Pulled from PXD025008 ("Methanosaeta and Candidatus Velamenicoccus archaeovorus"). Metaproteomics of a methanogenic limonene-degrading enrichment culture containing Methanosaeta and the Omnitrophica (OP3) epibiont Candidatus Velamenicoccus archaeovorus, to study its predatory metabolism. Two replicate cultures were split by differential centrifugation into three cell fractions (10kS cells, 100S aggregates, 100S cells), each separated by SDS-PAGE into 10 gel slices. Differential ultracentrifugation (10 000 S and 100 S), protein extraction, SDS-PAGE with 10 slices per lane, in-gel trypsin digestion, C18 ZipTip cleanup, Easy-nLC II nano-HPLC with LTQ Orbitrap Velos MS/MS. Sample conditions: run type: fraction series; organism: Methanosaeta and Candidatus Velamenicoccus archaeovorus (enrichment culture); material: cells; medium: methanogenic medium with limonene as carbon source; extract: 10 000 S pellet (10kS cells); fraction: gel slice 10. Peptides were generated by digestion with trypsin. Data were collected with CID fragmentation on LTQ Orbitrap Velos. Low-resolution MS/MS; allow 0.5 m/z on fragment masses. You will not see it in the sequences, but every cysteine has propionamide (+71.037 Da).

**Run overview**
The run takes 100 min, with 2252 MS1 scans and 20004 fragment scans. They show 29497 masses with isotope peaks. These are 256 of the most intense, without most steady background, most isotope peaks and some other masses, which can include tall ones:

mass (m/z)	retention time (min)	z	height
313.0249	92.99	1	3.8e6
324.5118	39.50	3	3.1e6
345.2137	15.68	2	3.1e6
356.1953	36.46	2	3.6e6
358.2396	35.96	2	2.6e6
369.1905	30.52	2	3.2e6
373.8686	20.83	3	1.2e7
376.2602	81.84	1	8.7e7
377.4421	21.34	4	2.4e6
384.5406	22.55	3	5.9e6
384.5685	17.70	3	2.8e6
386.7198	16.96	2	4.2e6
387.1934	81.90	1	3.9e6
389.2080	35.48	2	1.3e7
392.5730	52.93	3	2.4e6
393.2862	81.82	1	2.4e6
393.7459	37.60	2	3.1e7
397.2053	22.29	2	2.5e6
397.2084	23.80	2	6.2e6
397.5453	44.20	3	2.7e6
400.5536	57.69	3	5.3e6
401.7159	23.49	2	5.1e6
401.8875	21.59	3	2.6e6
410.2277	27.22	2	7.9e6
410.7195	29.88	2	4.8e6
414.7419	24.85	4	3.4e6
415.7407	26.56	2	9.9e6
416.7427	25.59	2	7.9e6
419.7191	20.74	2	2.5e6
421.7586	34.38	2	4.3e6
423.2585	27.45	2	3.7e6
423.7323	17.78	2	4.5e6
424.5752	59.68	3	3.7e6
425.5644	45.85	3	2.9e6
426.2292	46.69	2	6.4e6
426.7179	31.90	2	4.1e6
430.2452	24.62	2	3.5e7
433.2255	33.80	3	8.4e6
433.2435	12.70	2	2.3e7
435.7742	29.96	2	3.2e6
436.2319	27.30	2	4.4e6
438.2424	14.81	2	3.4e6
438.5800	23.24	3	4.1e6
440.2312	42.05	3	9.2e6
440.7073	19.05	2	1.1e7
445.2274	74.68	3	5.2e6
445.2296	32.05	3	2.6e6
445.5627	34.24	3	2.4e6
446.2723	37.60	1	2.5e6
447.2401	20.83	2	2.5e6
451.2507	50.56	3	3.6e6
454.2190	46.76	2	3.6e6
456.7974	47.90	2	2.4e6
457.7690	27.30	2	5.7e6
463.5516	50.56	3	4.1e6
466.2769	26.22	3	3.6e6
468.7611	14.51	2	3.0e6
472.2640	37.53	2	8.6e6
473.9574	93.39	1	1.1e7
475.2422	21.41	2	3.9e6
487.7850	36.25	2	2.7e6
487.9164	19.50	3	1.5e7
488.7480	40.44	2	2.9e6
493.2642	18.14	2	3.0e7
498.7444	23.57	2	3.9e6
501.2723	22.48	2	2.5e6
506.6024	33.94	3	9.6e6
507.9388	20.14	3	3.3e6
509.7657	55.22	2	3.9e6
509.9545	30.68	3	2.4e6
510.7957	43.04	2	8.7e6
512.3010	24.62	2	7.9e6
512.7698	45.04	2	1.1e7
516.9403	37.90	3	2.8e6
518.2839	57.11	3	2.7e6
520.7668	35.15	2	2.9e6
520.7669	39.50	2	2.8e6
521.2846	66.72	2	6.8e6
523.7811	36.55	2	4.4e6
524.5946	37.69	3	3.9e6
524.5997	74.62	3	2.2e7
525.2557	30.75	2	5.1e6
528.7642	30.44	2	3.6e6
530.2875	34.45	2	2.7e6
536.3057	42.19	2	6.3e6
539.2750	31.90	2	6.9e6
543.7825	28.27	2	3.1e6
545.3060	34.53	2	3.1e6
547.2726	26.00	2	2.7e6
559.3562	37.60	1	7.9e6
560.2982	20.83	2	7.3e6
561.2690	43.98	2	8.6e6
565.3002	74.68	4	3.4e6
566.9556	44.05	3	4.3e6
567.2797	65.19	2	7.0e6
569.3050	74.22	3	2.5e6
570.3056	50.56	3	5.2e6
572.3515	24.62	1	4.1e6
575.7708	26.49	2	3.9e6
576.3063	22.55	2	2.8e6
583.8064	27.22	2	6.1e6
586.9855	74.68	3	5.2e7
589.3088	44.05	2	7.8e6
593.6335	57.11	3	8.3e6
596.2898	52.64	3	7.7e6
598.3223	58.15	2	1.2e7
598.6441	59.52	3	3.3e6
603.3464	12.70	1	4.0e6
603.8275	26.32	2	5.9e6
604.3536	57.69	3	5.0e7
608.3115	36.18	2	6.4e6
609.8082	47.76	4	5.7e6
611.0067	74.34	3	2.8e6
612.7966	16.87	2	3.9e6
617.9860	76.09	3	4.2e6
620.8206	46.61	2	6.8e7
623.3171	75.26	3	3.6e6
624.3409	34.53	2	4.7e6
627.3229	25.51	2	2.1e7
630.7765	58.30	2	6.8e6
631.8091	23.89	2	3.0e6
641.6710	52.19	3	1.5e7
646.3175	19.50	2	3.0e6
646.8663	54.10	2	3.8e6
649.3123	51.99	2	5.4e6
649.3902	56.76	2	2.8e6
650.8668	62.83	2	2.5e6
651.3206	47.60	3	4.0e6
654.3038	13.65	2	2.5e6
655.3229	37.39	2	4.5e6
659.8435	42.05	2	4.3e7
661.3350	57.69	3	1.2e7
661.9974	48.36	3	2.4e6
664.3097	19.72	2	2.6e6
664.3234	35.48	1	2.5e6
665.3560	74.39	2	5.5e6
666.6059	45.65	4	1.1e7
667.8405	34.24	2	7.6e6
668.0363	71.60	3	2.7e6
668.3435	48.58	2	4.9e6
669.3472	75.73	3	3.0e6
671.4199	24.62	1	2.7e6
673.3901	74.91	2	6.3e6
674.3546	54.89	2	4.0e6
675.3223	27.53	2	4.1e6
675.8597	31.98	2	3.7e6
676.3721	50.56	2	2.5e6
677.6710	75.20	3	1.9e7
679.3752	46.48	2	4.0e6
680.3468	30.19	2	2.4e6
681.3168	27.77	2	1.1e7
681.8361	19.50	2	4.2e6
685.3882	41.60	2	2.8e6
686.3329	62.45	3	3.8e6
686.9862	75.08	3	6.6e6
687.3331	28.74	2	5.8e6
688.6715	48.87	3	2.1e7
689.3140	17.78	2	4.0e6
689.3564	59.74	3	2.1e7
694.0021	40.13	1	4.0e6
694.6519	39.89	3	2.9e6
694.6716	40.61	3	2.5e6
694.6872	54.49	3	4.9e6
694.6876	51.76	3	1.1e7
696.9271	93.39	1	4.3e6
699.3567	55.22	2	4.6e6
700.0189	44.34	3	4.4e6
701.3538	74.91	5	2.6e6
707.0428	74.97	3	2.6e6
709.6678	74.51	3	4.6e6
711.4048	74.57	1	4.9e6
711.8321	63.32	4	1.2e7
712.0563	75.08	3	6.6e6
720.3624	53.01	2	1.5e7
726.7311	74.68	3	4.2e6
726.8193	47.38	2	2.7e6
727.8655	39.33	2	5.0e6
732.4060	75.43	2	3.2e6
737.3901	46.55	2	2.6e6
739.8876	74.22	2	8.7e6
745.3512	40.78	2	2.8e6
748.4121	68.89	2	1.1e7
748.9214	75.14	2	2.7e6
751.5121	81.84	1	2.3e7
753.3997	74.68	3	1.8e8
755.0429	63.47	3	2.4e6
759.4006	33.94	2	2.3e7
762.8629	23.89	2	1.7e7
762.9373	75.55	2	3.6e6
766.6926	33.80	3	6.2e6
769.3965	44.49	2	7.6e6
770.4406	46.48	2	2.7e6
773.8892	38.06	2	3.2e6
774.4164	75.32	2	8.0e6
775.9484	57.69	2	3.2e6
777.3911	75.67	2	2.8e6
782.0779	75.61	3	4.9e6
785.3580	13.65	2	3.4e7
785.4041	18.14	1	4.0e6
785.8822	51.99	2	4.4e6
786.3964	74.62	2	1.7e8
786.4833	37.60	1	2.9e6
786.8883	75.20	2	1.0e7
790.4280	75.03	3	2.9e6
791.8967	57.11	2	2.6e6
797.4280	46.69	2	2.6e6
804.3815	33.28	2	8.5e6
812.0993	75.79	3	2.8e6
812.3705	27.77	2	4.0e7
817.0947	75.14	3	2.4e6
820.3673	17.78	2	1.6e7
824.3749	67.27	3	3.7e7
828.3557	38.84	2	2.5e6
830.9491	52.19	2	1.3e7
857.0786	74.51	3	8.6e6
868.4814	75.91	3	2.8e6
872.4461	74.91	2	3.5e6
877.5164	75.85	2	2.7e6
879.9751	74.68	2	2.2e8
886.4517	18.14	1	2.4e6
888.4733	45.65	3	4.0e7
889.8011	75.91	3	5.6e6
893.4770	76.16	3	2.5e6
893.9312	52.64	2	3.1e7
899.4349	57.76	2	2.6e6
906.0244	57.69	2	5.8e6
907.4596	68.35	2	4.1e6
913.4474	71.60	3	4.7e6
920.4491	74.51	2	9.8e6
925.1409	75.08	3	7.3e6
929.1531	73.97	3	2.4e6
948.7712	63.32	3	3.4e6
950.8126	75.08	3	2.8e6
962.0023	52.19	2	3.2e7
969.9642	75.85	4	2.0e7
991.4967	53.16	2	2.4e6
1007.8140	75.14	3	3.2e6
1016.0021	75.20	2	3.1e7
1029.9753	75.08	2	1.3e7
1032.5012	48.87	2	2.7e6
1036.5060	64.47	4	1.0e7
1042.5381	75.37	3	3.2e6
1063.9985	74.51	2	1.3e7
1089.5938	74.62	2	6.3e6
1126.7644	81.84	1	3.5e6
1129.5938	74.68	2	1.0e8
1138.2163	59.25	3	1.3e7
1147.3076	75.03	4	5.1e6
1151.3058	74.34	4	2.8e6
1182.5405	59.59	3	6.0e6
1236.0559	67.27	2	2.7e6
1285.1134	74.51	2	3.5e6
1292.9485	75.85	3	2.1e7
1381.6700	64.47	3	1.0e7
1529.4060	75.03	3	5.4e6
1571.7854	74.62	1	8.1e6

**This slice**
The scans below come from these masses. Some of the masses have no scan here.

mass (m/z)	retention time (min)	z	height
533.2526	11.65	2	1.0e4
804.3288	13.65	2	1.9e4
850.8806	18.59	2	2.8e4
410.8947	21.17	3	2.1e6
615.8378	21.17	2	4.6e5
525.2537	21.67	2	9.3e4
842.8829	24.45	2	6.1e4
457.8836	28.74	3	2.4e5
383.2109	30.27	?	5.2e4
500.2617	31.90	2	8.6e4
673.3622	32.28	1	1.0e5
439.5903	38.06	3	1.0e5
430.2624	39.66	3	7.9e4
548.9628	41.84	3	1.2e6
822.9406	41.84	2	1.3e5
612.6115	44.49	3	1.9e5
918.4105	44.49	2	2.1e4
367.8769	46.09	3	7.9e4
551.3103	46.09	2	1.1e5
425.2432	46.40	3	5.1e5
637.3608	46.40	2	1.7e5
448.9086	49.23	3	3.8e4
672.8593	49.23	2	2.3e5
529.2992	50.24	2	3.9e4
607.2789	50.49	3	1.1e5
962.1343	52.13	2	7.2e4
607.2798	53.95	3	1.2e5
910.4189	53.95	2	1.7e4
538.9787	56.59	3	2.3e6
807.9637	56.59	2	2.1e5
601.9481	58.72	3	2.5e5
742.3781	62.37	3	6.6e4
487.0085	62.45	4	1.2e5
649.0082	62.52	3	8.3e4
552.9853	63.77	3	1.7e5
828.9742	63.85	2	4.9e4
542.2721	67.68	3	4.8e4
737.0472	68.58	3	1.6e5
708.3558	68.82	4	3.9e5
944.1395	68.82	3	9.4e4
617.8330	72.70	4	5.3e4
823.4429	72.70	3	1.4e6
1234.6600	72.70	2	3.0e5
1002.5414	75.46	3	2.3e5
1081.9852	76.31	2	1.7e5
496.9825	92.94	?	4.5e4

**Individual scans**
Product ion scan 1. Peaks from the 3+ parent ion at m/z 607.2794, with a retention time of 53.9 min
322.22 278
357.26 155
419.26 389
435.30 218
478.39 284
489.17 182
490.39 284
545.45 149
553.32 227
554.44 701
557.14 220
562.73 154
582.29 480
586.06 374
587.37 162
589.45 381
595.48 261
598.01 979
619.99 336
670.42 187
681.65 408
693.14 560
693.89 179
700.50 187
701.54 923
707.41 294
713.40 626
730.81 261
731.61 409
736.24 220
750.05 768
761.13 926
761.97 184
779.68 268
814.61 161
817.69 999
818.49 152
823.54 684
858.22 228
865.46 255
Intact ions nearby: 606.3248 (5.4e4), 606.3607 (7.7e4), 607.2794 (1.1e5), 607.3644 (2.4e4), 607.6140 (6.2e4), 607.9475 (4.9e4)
Identified fragments:
322.22: y2 +FR
435.30: y3 +L
582.29: y4 +M(ox)
713.40: y5 +M
357.26: y5++
478.39: y8++ +GGQ
701.54: y12++
779.68: y13++ +R
419.26: b3 +DFR
736.24: b6 +PGY
865.46: b7 +E
490.39: b9++ +GG
554.44: b10++ +Q
619.99: b11++ +M
750.05: b13++ +M(ox)L
823.54: b14++ +F
814.61: b14-H2O++
Putative peptide: DFRPGYEGGQMM(ox)LFR, almost certain

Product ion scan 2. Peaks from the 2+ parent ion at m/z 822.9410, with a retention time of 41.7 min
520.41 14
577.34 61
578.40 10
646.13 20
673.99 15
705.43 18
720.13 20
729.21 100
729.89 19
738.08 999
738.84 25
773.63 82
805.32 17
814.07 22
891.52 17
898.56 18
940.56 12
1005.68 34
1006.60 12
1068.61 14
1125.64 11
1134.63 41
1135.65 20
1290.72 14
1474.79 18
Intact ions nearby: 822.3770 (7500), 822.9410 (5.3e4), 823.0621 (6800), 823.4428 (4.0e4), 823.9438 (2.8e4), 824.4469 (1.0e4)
Identified fragments:
520.41: y4
577.34: y5 +G
705.43: y6 +K
1005.68: y8 +NW
1134.63: y9 +E
646.13: y11++ +GV
738.08: y13++ +PS
773.63: y14++ +A
940.56: b9
1068.61: b10 +K
1125.64: b11 +G
729.21: y13-H2O++
814.07: precursor-H2O++
578.40: y5 iso1
1006.60: y8 iso1
1135.65: y9 iso1
Putative peptide: VAPSGVENWKGPYLK, almost certain

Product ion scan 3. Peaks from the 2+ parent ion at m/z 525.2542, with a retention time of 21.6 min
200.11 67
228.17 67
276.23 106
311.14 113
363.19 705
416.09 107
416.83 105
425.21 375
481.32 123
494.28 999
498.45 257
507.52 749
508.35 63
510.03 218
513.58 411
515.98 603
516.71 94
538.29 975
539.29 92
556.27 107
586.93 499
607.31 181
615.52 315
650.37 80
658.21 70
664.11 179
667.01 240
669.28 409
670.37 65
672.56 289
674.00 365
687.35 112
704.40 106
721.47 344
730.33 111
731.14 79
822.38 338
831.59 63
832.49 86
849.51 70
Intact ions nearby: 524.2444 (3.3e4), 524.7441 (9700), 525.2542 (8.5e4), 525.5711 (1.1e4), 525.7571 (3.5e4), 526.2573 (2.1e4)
Identified fragments:
276.23: y2 +TR
363.19: y3 +S
494.28: y4 +M
607.31: y5 +L
721.47: y6 +N
849.51: y7 +Q
556.27: b5
687.35: b6 +M
704.40: y6-NH3
832.49: y7-NH3
311.14: b3-H2O
538.29: b5-H2O
669.28: b6-H2O
425.21: y7++ or b4-H2O
515.98: precursor-H2O++
Putative peptide: EAQNLMSTR, almost certain

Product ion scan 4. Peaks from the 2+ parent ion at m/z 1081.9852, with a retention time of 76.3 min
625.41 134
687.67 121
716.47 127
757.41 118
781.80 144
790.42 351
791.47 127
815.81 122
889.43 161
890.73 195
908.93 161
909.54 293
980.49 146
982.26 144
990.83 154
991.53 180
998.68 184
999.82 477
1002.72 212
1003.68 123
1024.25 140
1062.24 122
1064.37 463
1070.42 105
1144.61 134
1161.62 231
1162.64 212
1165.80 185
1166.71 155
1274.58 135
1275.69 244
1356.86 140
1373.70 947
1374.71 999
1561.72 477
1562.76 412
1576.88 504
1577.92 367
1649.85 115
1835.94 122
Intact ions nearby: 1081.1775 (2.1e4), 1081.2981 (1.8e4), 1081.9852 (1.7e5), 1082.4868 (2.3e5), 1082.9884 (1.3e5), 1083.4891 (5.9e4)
Identified fragments:
790.42: y6
889.43: y7 +V
1002.72: y8 +L
1165.80: y9 +Y
998.68: b10
1161.62: b11 +Y
1274.58: b12 +L
1373.70: b13 +V
1561.72: b15 +GM
980.49: b10-H2O
1144.61: b11-NH3
1356.86: b13-NH3
791.47: y6 iso1
1003.68: y8 iso1
1162.64: b11 iso1
1166.71: y9 iso1
1374.71: b13 iso1
1562.76: b15 iso1
Putative peptide: EPNGGINANMYLVGMSWYF, highly likely

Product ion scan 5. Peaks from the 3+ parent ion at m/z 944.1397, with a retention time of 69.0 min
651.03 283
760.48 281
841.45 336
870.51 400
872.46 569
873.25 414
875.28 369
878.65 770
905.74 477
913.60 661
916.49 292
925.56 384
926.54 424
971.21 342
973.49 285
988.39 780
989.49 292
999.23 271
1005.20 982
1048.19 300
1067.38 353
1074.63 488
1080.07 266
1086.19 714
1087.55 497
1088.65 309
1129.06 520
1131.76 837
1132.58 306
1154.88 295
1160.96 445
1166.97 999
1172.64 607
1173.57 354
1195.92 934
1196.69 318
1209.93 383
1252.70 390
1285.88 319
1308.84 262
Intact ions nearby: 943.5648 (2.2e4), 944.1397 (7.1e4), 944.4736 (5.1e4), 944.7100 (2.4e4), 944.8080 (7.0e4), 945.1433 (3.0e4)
Identified fragments:
1172.64: y10
651.03: y11++ +K
870.51: y14++ +YFE
1067.38: y17++ +ETY
1131.76: y18++ +E
1195.92: y19++ +K
1308.84: y21++ +LL
973.49: b16++
1160.96: b19++ +IYV
1173.57: y10 iso1
Putative peptide: DVLLKEETYYFEKGDDIYVLSYK, highly likely

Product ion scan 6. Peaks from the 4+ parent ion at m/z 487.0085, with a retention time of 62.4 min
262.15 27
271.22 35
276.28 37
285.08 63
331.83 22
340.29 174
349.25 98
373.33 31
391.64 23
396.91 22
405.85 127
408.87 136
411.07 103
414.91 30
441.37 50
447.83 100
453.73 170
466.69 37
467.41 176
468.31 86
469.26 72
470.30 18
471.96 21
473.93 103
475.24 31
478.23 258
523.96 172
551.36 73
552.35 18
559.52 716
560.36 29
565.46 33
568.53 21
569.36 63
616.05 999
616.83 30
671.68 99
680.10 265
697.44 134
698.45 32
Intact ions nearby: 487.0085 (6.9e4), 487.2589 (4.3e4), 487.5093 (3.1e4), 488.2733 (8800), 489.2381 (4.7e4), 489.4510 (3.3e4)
Identified fragments:
262.15: y2 +DK
408.87: y7++
523.96: y9++ +DD
559.52: y10++ +A
616.05: y11++ +L
411.07: y11+++
680.10: y12++ +Q
453.73: y12+++
565.46: b10++
569.36: b5-H2O
697.44: b6-H2O
698.45: b6-H2O iso1
Putative peptide: EKDLTQLADDIKAIEDK, almost certain

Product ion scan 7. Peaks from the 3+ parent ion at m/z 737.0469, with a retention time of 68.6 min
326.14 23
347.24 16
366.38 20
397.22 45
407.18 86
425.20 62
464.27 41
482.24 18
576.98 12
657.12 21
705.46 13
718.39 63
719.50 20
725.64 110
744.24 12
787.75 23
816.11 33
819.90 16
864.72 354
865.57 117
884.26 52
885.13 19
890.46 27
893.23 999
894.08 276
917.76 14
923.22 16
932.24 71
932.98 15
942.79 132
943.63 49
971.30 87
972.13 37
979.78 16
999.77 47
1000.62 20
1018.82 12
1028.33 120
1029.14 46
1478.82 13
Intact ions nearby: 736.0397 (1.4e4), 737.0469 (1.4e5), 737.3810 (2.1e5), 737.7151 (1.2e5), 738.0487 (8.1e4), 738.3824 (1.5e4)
Identified fragments:
347.24: y3 +LSK
787.75: y14++
816.11: y15++ +G
864.72: y16++ +P
893.23: y17++ +G
942.79: y18++ +V
971.30: y19++ +G
999.77: y20++ +G
1028.33: y21++ +G
718.39: y22+++ +P
326.14: b5
425.20: b6 +V
482.24: b7 +G
932.24: b20++
407.18: b6-H2O
397.22: a6
Putative peptide: GPGGGVGPGSPVEMLADRLDLSK, almost certain

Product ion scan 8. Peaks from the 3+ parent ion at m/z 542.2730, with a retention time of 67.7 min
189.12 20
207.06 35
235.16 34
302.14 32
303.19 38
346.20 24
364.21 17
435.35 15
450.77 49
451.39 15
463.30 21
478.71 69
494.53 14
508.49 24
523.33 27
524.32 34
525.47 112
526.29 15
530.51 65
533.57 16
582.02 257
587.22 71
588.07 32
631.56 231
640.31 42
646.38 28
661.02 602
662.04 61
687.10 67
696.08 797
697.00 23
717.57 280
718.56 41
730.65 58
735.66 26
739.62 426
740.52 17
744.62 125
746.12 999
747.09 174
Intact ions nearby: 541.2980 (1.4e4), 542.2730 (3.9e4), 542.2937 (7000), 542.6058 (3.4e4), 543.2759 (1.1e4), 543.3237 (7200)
Identified fragments:
640.31: y5
450.77: y7++ +FL
508.49: y8++ +D
582.02: y9++ +F
631.56: y10++ +V
696.08: y11++ +E
739.62: y12++ +S
235.16: b2 +FS
364.21: b3 +E
463.30: b4 +V
523.33: y4-H2O
524.32: y4-NH3
346.20: b3-H2O
207.06: a2
Putative peptide: FSEVFDFLVHQEK, almost certain

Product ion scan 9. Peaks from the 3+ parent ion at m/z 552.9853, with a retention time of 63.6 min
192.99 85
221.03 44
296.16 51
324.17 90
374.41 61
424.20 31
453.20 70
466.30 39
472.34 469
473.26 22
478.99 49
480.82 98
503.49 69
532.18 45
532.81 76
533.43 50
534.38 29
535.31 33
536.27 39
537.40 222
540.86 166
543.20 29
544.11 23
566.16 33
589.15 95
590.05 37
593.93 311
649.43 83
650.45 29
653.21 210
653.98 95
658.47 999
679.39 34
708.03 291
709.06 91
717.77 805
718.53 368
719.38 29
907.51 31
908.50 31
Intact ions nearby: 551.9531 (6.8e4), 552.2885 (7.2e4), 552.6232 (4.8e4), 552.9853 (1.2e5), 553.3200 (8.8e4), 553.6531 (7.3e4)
Identified fragments:
424.20: y8++
480.82: y9++ +I
537.40: y10++ +L
593.93: y11++ +L
658.47: y12++ +E
708.03: y13++ +V
649.43: y12-H2O++
324.17: b3-H2O
453.20: b4-H2O
679.39: b6-H2O
Putative peptide: ELVELLIVSGDVDKK, almost certain

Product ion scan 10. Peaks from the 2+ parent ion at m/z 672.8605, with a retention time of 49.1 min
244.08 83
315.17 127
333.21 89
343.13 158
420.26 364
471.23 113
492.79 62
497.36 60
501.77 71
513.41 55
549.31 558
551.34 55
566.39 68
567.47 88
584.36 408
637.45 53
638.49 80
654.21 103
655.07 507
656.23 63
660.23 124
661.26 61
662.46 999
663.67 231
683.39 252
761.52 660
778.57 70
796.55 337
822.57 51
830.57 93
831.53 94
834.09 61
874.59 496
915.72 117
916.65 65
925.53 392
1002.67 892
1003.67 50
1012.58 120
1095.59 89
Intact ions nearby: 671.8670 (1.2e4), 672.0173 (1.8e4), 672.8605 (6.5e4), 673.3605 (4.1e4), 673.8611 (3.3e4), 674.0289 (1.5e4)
Identified fragments:
333.21: y3 +TGR
420.26: y4 +S
549.31: y5 +E
662.46: y6 +I
761.52: y7 +V
874.59: y8 +L
1002.67: y9 +Q
501.77: y9++
551.34: y10++ +V
244.08: b3 +DAG
343.13: b4 +V
471.23: b5 +Q
584.36: b6 +L
683.39: b7 +V
796.55: b8 +I
925.53: b9 +E
1012.58: b10 +S
492.79: y9-H2O++
566.39: b6-H2O
778.57: b8-H2O
1095.59: b11-H2O
315.17: a4
1003.67: y9 iso1
Putative peptide: DAGVQLVIESTGR, almost certain

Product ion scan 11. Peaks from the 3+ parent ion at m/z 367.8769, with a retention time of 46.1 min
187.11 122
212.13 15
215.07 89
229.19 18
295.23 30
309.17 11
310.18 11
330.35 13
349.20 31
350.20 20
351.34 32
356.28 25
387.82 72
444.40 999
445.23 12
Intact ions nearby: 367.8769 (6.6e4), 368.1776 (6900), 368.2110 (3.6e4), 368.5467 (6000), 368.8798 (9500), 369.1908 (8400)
Identified fragments:
387.82: y7++
444.40: y8++ +L
215.07: b2 +DV
187.11: a2 or y2-NH3
Putative peptide: DVLDLVDKGK, highly likely

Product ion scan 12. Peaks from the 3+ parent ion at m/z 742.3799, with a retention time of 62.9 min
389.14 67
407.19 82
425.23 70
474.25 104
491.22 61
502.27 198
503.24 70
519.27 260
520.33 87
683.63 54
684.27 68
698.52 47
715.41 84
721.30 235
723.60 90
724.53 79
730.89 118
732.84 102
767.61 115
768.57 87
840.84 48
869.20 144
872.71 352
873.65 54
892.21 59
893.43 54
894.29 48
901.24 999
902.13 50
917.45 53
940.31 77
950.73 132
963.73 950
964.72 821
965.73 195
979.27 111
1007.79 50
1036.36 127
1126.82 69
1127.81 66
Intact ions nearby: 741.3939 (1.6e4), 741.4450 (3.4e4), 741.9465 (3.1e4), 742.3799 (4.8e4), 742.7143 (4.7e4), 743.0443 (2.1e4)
Against scan 7, the neutral mass is about 16.00 Da heavier. Shared peaks include scan 7's b6. Shifted by that mass, divided by the ion's charge: that scan's y16++ to 872.71, y17++ to 901.24, y18++ to 950.73, y19++ to 979.27, y20++ to 1007.79.
Identified fragments:
917.45: y8
872.71: y16++
901.24: y17++ +G
950.73: y18++ +V
979.27: y19++ +G
1007.79: y20++ +G
1036.36: y21++ +G
425.23: b6
407.19: b6-H2O
723.60: y22+++ or b10
Putative peptide: GPGGGVGPGSPVEM(ox)LADRLDLSK, highly likely

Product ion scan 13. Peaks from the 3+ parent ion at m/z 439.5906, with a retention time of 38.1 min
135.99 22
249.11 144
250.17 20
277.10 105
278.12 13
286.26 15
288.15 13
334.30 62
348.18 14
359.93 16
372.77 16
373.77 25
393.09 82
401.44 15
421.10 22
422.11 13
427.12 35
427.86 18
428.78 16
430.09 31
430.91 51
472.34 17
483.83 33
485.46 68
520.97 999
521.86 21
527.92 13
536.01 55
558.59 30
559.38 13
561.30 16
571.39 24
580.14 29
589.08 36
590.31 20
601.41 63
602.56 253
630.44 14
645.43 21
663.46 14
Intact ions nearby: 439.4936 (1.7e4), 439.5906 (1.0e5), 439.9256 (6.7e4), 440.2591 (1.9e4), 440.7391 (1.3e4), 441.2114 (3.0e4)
Identified fragments:
645.43: y5
485.46: y8++ +VPK
520.97: y9++ +A
602.56: y10++ +Y
277.10: b2 +IY
393.09: b7-NH3++
249.11: a2
135.99: Imm-Y
Putative peptide: IYAVPKEDIIR, almost certain

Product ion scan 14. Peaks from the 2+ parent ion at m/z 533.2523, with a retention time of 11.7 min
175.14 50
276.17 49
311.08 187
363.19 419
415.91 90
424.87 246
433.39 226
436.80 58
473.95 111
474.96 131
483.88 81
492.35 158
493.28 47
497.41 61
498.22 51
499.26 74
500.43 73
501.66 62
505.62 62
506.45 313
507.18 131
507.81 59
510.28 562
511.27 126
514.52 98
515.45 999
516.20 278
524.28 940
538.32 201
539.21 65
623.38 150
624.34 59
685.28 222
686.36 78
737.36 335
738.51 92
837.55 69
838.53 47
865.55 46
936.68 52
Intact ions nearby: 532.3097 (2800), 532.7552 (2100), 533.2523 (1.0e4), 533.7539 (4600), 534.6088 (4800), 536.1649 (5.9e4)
Compared with scan 3, this peptide measures about 16.00 Da heavier. Shared peaks include scan 3's y2 and y3. Moved by the same mass: that scan's y4 to 510.28, y5 to 623.38, y6 to 737.36, y7 to 865.55.
Identified fragments:
175.14: y1 +R
276.17: y2 +T
363.19: y3 +S
510.28: y4 +M(ox)
623.38: y5 +L
737.36: y6 +N
865.55: y7 +Q
433.39: y7++
492.35: y4-H2O
311.08: b3-H2O
538.32: b5-H2O
685.28: b6-H2O
524.28: precursor-H2O++
511.27: y4 iso1
624.34: y5 iso1
738.51: y6 iso1
Putative peptide: EAQNLM(ox)STR, almost certain

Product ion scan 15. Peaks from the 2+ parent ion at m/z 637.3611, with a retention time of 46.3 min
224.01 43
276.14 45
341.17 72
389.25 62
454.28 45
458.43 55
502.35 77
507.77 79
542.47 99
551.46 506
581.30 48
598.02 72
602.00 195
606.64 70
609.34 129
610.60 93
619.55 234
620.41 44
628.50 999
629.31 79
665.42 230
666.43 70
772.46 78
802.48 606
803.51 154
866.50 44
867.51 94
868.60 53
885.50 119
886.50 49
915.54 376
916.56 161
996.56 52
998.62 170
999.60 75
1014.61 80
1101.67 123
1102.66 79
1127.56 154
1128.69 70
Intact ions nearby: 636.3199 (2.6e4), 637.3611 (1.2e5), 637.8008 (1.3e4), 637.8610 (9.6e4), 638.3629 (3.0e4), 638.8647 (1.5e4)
Identified fragments:
276.14: y2 +EK
389.25: y3 +I
502.35: y4 +L
665.42: y5 +Y
802.48: y6 +H
915.54: y7 +L
458.43: y7++
1014.61: y8 +V
507.77: y8++
1101.67: y9 +S
551.46: y9++
602.00: y10++ +T
609.34: b6
772.46: b7 +Y
885.50: b8 +L
998.62: b9 +I
1127.56: b10 +E
996.56: y8-H2O
542.47: y9-H2O++
341.17: b4-H2O
454.28: b5-H2O
867.51: b8-H2O
581.30: a6
628.50: precursor-H2O++
666.43: y5 iso1
803.51: y6 iso1
868.60: b8-H2O iso1
886.50: b8 iso1
916.56: y7 iso1
999.60: b9 iso1
1102.66: y9 iso1
1128.69: b10 iso1
Putative peptide: ATSVLHYLIEK, almost certain

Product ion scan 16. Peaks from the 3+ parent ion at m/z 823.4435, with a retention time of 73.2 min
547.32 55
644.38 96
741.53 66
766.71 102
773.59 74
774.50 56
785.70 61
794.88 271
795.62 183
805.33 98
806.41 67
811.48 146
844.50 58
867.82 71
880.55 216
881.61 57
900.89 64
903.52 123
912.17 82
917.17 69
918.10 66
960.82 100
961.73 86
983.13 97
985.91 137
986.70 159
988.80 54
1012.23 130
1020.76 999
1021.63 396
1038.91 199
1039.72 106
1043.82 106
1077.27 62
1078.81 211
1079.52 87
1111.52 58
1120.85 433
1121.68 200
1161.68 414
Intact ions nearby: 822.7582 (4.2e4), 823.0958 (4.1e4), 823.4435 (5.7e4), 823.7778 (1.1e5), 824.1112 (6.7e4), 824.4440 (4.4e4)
Identified fragments:
547.32: y5
903.52: y8 +QEV
644.38: y12++
766.71: y14++ +ED
794.88: y15++ +G
844.50: y16++ +V
900.89: y17++ +L
985.91: y19++ +GL
1043.82: y20++ +D
1079.52: y21++ +A
880.55: b9
912.17: b18++
1012.23: b20++ +VT
1161.68: b23++ +DLA
881.61: b9 iso1
Putative peptide: VLVADGLLVGEDPTSVQEVTDLAK, highly likely

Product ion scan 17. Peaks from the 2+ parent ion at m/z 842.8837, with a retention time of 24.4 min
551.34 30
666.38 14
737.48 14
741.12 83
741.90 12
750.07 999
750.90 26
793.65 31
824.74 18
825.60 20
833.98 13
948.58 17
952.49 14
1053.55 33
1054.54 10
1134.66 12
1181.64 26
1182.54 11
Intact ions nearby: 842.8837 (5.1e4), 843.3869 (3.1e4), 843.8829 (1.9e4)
Identified fragments:
551.34: y5
666.38: y6 +D
737.48: y7 +A
1053.55: y10 +TNT
1181.64: y11 +Q
750.07: y14++ +PGY
793.65: y15++ +S
948.58: b9
1134.66: b11 +AD
741.12: y14-H2O++
1054.54: y10 iso1
1182.54: y11 iso1
Putative peptide: VSPGYQTNTADSGMTR, almost certain

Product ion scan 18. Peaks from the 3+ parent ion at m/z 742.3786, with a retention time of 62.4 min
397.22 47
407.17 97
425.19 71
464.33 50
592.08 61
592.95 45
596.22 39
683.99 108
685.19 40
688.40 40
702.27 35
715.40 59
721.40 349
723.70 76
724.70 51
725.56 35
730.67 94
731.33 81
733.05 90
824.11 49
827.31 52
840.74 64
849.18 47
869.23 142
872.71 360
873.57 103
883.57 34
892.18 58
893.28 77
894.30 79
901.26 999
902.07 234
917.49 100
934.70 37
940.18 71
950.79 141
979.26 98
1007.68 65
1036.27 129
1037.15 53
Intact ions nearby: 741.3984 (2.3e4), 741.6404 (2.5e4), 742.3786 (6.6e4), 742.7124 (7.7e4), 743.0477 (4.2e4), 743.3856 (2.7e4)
Same precursor as scan 12 and at about the same time. The peaks in common include that scan's b6, y8, y16++, y17++, y18++, y19++, y20++ and y21++.
Identified fragments:
731.33: y6
917.49: y8 +AD
824.11: y15++
872.71: y16++ +P
901.26: y17++ +G
950.79: y18++ +V
979.26: y19++ +G
1007.68: y20++ +G
1036.27: y21++ +G
425.19: b6
940.18: b20++
407.17: b6-H2O
Putative peptide: GPGGGVGPGSPVEM(ox)LADRLDLSK, almost certain

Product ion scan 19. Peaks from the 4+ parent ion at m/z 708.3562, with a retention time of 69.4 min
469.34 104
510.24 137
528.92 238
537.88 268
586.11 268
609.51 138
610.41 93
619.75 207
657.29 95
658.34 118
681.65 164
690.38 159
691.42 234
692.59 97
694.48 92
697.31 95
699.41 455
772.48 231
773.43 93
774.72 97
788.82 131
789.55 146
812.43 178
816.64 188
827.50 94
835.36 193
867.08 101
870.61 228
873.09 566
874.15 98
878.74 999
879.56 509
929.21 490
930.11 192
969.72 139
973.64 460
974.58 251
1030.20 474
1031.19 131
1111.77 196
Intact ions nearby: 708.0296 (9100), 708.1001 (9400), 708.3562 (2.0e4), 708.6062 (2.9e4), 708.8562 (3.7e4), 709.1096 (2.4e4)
Identified fragments:
510.24: y4
609.51: y5 +V
772.48: y6 +Y
788.82: y13++
870.61: y14++ +Y
873.09: y21+++
827.50: b7
973.64: b16++
1030.20: b17++ +I
1111.77: b18++ +Y
774.72: b19+++ +V
835.36: y20+++ or b21-H2O+++
773.43: y6 iso1
Putative peptide: DVLLKEETYYFEKGDDIYVLSYK, highly likely

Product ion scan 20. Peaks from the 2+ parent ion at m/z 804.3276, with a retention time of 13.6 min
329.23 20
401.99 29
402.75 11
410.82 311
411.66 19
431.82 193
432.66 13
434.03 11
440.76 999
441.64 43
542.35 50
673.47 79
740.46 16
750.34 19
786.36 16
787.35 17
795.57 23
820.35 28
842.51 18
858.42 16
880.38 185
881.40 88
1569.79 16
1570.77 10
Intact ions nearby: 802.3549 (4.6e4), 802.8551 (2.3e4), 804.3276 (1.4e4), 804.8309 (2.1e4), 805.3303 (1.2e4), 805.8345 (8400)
Identified fragments: no ion series assigned
Putative peptide: no peptide assigned

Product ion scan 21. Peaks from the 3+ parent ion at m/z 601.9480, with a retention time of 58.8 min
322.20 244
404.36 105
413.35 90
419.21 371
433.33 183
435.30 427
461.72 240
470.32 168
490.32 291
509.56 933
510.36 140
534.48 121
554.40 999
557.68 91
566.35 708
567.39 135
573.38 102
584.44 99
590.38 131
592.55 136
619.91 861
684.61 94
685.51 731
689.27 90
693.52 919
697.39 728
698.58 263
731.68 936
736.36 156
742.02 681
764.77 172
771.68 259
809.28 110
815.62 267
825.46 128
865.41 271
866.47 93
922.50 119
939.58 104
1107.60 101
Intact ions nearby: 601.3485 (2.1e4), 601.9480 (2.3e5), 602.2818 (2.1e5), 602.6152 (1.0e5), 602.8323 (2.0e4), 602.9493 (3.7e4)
Compared with scan 1, this peptide measures about 15.99 Da lighter. The peaks in common include that scan's b3, b6, b7, b9++, b10++, b11++, y2 and y3. Moved by the same mass, divided by the ion's charge: scan 1's b13++ to 742.02, b14++ to 815.62, y4 to 566.35, y5 to 697.39, y8++ to 470.32.
Identified fragments:
322.20: y2 +FR
435.30: y3 +L
566.35: y4 +M
697.39: y5 +M
825.46: y6 +Q
413.35: y6++
939.58: y8 +GG
470.32: y8++
693.52: y12++
771.68: y13++ +R
419.21: b3 +DFR
573.38: b5 +PG
736.36: b6 +Y
865.41: b7 +E
433.33: b7++
922.50: b8 +G
461.72: b8++
490.32: b9++ +G
1107.60: b10 +Q
554.40: b10++
619.91: b11++ +M
685.51: b12++ +M
742.02: b13++ +L
815.62: b14++ +F
567.39: y4 iso1
698.58: y5 iso1
866.47: b7 iso1
Putative peptide: DFRPGYEGGQMMLFR, almost certain

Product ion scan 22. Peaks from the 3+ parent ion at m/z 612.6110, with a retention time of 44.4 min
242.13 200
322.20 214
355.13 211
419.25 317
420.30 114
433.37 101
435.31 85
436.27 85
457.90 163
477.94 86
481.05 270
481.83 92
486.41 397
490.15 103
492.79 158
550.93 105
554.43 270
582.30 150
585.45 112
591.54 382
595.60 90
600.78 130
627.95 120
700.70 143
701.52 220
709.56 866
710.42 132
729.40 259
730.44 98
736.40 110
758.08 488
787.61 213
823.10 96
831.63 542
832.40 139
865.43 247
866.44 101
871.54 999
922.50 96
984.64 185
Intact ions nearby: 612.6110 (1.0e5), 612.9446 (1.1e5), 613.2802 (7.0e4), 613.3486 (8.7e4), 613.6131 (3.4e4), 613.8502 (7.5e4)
Against scan 1, this peptide measures about 15.99 Da heavier. Shared peaks include scan 1's b3, b6, b7, b9++, b10++, y2, y3 and y4. Moved by the same mass, divided by the ion's charge: scan 1's b11++ to 627.95, b13++ to 758.08, b14++ to 831.63, y5 to 729.40, y8++ to 486.41.
Identified fragments:
322.20: y2 +FR
435.31: y3 +L
582.30: y4 +M(ox)
729.40: y5 +M(ox)
457.90: y7++ +GQ
486.41: y8++ +G
550.93: y9++ +E
709.56: y12++ +PGY
787.61: y13++ +R
419.25: b3 +DFR
736.40: b6 +PGY
865.43: b7 +E
433.37: b7++
922.50: b8 +G
490.15: b9++ +G
554.43: b10++ +Q
627.95: b11++ +M(ox)
701.52: b12++ +M(ox)
758.08: b13++ +L
831.63: b14++ +F
420.30: b3 iso1
730.44: y5 iso1
866.44: b7 iso1
Putative peptide: DFRPGYEGGQM(ox)M(ox)LFR, almost certain

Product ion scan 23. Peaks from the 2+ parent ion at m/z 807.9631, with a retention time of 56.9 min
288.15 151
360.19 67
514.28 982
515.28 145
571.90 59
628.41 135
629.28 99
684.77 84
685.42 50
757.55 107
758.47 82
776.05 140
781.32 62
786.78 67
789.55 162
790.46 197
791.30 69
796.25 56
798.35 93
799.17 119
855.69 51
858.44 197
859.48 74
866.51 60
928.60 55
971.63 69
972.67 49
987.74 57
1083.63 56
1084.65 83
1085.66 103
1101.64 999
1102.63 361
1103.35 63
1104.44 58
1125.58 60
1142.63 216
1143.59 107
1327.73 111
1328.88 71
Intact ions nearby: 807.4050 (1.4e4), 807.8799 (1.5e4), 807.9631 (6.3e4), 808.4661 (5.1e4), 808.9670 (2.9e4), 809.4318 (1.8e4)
Identified fragments:
288.15: y2 +LR
514.28: y4 +PE
971.63: y8
1085.66: y9 +N
1142.63: y10 +G
571.90: y10++
628.41: y11++ +I
684.77: y12++ +L
360.19: b3 +VFL
1101.64: b10
1327.73: b12 +PE
1125.58: y10-NH3
1083.63: b10-H2O
1084.65: b10-NH3
757.55: b7 or y6
858.44: y7 or b8
799.17: precursor-H2O++
515.28: y4 iso1
972.67: y8 iso1
1102.63: b10 iso1
1143.59: y10 iso1
1328.88: b12 iso1
Putative peptide: VFLIGNLTKDPELR, almost certain

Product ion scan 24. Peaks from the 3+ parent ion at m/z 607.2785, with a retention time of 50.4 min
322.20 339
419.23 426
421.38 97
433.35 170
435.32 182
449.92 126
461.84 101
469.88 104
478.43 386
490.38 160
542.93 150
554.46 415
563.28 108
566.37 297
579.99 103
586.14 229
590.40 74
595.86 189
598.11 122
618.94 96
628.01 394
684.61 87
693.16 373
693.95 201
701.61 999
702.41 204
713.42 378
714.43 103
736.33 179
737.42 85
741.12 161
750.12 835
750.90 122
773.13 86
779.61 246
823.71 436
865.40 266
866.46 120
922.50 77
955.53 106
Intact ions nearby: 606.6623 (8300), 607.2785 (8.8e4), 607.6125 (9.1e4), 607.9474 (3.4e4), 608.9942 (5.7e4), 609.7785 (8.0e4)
The same precursor as scan 1, but 3 min earlier. A modification may sit on another residue here, which would move the fragments between the two sites. Shared peaks include that scan's b13++, b14++, y2, y3, y5, y8++, y12++ and y13++.
Identified fragments:
322.20: y2 +FR
435.32: y3 +L
566.37: y4 +M
713.42: y5 +M(ox)
421.38: y6++ +Q
449.92: y7++ +G
955.53: y8 +G
478.43: y8++
542.93: y9++ +E
701.61: y12++ +PGY
779.61: y13++ +R
419.23: b3 +DFR
736.33: b6 +PGY
865.40: b7 +E
433.35: b7++
922.50: b8 +G
461.84: b8++
490.38: b9++ +G
554.46: b10++ +Q
628.01: b11++ +M(ox)
693.16: b12++ +M
750.12: b13++ +L
823.71: b14++ +F
618.94: b11-H2O++
714.43: y5 iso1
737.42: b6 iso1
866.46: b7 iso1
Putative peptide: DFRPGYEGGQM(ox)MLFR, almost certain

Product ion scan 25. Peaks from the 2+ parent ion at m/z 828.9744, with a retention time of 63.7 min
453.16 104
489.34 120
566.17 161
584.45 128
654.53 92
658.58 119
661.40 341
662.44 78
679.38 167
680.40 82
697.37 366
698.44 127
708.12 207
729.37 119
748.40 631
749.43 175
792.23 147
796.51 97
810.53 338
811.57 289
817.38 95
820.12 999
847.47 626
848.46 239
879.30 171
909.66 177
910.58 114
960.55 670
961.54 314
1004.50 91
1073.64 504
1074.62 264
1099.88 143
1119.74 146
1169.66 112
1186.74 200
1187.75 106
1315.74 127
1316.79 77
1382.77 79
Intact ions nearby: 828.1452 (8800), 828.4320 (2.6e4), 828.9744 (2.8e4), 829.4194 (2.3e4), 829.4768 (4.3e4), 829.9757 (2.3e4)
Identified fragments:
489.34: y4
661.40: y6 +GD
748.40: y7 +S
847.47: y8 +V
960.55: y9 +I
1073.64: y10 +L
1186.74: y11 +L
1315.74: y12 +E
658.58: y12++
708.12: y13++ +V
584.45: b5
697.37: b6 +L
810.53: b7 +I
909.66: b8 +V
1382.77: b13
1169.66: y11-NH3
453.16: b4-H2O
679.38: b6-H2O
820.12: precursor-H2O++
662.44: y6 iso1
680.40: b6-H2O iso1
698.44: b6 iso1
749.43: y7 iso1
848.46: y8 iso1
910.58: b8 iso1
961.54: y9 iso1
1074.62: y10 iso1
1187.75: y11 iso1
1316.79: y12 iso1
Putative peptide: ELVELLIVSGDVDKK, almost certain

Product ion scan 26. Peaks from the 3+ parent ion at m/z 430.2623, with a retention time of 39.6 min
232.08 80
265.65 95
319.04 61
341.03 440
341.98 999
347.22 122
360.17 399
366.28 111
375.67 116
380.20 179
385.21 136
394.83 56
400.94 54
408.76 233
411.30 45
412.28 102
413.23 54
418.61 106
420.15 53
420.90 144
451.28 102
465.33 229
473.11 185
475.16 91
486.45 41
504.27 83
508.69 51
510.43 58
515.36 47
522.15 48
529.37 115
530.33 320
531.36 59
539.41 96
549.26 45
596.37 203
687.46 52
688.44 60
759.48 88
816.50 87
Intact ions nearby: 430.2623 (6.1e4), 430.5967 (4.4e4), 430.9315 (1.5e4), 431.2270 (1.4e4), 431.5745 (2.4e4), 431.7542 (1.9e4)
Identified fragments:
232.08: y2 +GR
360.17: y3 +Q
530.33: y5 +GI
265.65: y5++
347.22: y6++ +Y
375.67: y7++ +G
539.41: b5
596.37: b6 +G
759.48: b7 +Y
380.20: b7++
816.50: b8 +G
408.76: b8++
465.33: b9++ +I
529.37: b10++ +Q
531.36: y5 iso1
Putative peptide: KIAIIGYGIQGR, almost certain

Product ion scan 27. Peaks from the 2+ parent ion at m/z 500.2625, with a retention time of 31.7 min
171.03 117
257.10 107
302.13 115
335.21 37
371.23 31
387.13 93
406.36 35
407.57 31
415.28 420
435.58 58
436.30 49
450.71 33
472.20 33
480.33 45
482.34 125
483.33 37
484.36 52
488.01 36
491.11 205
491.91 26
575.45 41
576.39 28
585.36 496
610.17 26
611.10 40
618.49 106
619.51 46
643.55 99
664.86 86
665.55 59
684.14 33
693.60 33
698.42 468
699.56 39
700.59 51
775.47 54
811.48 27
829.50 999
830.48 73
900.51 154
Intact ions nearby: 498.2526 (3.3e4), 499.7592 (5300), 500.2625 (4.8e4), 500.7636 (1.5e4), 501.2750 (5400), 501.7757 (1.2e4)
Identified fragments:
335.21: y3 +STK
585.36: y5 +SY
698.42: y6 +L
829.50: y7 +M
900.51: y8 +A
171.03: b2 +VA
302.13: b3 +M
415.28: b4 +L
480.33: y4-H2O
811.48: y7-H2O
484.36: b5-H2O
491.11: precursor-H2O++
699.56: y6 iso1
830.48: y7 iso1
Putative peptide: VAMLSYSTK, almost certain

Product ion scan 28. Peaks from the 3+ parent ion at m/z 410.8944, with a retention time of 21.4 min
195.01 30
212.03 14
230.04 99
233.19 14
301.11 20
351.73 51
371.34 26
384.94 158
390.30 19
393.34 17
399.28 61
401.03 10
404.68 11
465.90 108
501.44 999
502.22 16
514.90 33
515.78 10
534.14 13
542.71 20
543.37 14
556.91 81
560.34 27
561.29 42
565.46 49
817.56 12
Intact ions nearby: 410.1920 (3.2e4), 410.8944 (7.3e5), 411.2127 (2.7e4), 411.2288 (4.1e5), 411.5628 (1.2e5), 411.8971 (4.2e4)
Identified fragments:
560.34: y5
351.73: y7++ +AA
465.90: y9++ +ID
501.44: y10++ +A
565.46: y11++ +Q
230.04: b2 +TQ
301.11: b3 +A
Putative peptide: TQAIDAAGIKDK, almost certain

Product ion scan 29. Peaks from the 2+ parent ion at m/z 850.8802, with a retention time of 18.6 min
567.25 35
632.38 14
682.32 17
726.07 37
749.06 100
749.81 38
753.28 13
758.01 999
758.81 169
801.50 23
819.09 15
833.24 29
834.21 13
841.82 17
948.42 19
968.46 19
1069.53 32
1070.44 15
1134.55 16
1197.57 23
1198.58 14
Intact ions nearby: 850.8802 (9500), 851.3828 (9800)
Against scan 17, the neutral mass is about 15.99 Da heavier. Recurring here: that scan's b11. Shifted by that mass, divided by the ion's charge: scan 17's y5 to 567.25, y6 to 682.32, y10 to 1069.53, y11 to 1197.57, y14++ to 758.01.
Identified fragments:
567.25: y5
682.32: y6 +D
1069.53: y10
1197.57: y11 +Q
758.01: y14++ +PGY
801.50: y15++ +S
632.38: b6
1134.55: b11
749.06: y14-H2O++
1070.44: y10 iso1
1198.58: y11 iso1
Putative peptide: VSPGYQTNTADSGM(ox)TR, almost certain

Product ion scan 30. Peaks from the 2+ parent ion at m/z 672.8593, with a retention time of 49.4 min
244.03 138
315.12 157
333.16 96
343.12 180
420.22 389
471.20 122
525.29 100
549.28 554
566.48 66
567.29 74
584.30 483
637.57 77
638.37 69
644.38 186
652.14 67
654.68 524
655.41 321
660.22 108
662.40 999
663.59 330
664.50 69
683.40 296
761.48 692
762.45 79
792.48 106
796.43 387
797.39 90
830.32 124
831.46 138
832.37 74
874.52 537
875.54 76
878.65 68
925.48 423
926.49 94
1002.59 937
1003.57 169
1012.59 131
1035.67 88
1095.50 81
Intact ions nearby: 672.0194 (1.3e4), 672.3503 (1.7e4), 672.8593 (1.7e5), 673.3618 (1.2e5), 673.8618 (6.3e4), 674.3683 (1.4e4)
Same precursor as scan 10 and at about the same time. The peaks in common include scan 10's b10, y3, y4, y5, y6, y7, y8 and y9.
Identified fragments:
333.16: y3 +TGR
420.22: y4 +S
549.28: y5 +E
662.40: y6 +I
761.48: y7 +V
874.52: y8 +L
1002.59: y9 +Q
244.03: b3 +DAG
343.12: b4 +V
471.20: b5 +Q
584.30: b6 +L
683.40: b7 +V
796.43: b8 +I
925.48: b9 +E
1012.59: b10 +S
644.38: y6-H2O
566.48: b6-H2O
567.29: b6-NH3
1095.50: b11-H2O
315.12: a4 or y3-H2O
663.59: y6 iso1
762.45: y7 iso1
797.39: b8 iso1
875.54: y8 iso1
926.49: b9 iso1
1003.57: y9 iso1
Putative peptide: DAGVQLVIESTGR, almost certain

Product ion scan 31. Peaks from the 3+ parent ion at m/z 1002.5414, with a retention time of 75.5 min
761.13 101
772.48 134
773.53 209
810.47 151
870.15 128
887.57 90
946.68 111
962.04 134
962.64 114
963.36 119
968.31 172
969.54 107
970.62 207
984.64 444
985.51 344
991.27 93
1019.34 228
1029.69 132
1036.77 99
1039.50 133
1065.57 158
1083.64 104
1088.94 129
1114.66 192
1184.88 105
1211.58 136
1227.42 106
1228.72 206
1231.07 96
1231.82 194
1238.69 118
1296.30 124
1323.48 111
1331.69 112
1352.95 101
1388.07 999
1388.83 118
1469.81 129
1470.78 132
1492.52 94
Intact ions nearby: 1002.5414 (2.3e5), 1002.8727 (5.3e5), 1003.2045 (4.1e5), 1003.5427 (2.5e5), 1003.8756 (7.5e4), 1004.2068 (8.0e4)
Identified fragments:
772.48: y7
887.57: y8 +D
1114.66: y10 +IN
962.04: y18++
1019.34: y19++ +N
1211.58: y23++
1331.69: y26++ +GLA
1083.64: b11
1469.81: b15
946.68: b19++
1231.07: b24++
1388.07: b27++ +ELA
984.64: y9-NH3
1065.57: b11-H2O
985.51: y9-NH3 iso1
1470.78: b15 iso1
Putative peptide: ELTGLADLGVNPGMTPVILINDQVELAGR, highly likely

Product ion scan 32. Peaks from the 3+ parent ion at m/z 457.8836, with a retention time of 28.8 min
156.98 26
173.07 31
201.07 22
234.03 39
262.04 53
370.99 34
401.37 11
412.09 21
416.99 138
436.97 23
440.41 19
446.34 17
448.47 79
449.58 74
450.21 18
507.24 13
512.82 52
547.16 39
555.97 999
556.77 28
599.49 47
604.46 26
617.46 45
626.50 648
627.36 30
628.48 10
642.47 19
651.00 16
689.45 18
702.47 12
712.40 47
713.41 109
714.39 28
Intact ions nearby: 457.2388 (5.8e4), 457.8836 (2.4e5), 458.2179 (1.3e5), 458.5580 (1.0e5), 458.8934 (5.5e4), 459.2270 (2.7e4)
Identified fragments:
555.97: y9++
262.04: b2 +CS
234.03: a2
Putative peptide: CSPDTSYFKPR, almost certain

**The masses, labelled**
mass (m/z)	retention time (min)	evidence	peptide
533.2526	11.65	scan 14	EAQNLM(ox)STR
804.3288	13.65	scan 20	unknown
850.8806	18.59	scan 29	VSPGYQTNTADSGM(ox)TR
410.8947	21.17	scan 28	TQAIDAAGIKDK
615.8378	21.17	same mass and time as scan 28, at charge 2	TQAIDAAGIKDK
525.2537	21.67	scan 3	EAQNLMSTR
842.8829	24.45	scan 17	VSPGYQTNTADSGMTR
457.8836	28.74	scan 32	CSPDTSYFKPR
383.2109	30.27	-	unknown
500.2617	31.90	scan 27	VAMLSYSTK
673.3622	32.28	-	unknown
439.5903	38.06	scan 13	IYAVPKEDIIR
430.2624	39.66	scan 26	KIAIIGYGIQGR
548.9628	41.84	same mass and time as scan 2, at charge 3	VAPSGVENWKGPYLK
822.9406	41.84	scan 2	VAPSGVENWKGPYLK
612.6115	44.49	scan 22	DFRPGYEGGQM(ox)M(ox)LFR
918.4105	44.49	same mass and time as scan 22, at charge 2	DFRPGYEGGQM(ox)M(ox)LFR
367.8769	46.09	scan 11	DVLDLVDKGK
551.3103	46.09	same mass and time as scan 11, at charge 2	DVLDLVDKGK
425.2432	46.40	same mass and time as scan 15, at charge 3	ATSVLHYLIEK
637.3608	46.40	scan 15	ATSVLHYLIEK
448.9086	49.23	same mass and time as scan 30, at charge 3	DAGVQLVIESTGR
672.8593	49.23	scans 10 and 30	DAGVQLVIESTGR
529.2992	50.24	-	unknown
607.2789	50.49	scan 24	DFRPGYEGGQM(ox)MLFR
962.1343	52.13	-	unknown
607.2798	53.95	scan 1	DFRPGYEGGQMM(ox)LFR
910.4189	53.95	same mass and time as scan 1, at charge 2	DFRPGYEGGQMM(ox)LFR
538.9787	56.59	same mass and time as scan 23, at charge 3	VFLIGNLTKDPELR
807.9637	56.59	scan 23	VFLIGNLTKDPELR
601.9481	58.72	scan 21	DFRPGYEGGQMMLFR
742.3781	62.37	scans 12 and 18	GPGGGVGPGSPVEM(ox)LADRLDLSK
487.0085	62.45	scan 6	EKDLTQLADDIKAIEDK
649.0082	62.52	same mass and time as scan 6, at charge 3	EKDLTQLADDIKAIEDK
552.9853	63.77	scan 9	ELVELLIVSGDVDKK
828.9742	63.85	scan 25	ELVELLIVSGDVDKK
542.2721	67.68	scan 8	FSEVFDFLVHQEK
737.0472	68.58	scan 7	GPGGGVGPGSPVEMLADRLDLSK
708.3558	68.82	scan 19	DVLLKEETYYFEKGDDIYVLSYK
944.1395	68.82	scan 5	DVLLKEETYYFEKGDDIYVLSYK
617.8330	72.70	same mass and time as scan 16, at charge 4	VLVADGLLVGEDPTSVQEVTDLAK
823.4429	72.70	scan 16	VLVADGLLVGEDPTSVQEVTDLAK
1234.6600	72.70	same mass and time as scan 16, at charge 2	VLVADGLLVGEDPTSVQEVTDLAK
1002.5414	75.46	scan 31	ELTGLADLGVNPGMTPVILINDQVELAGR
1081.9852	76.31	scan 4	EPNGGINANMYLVGMSWYF
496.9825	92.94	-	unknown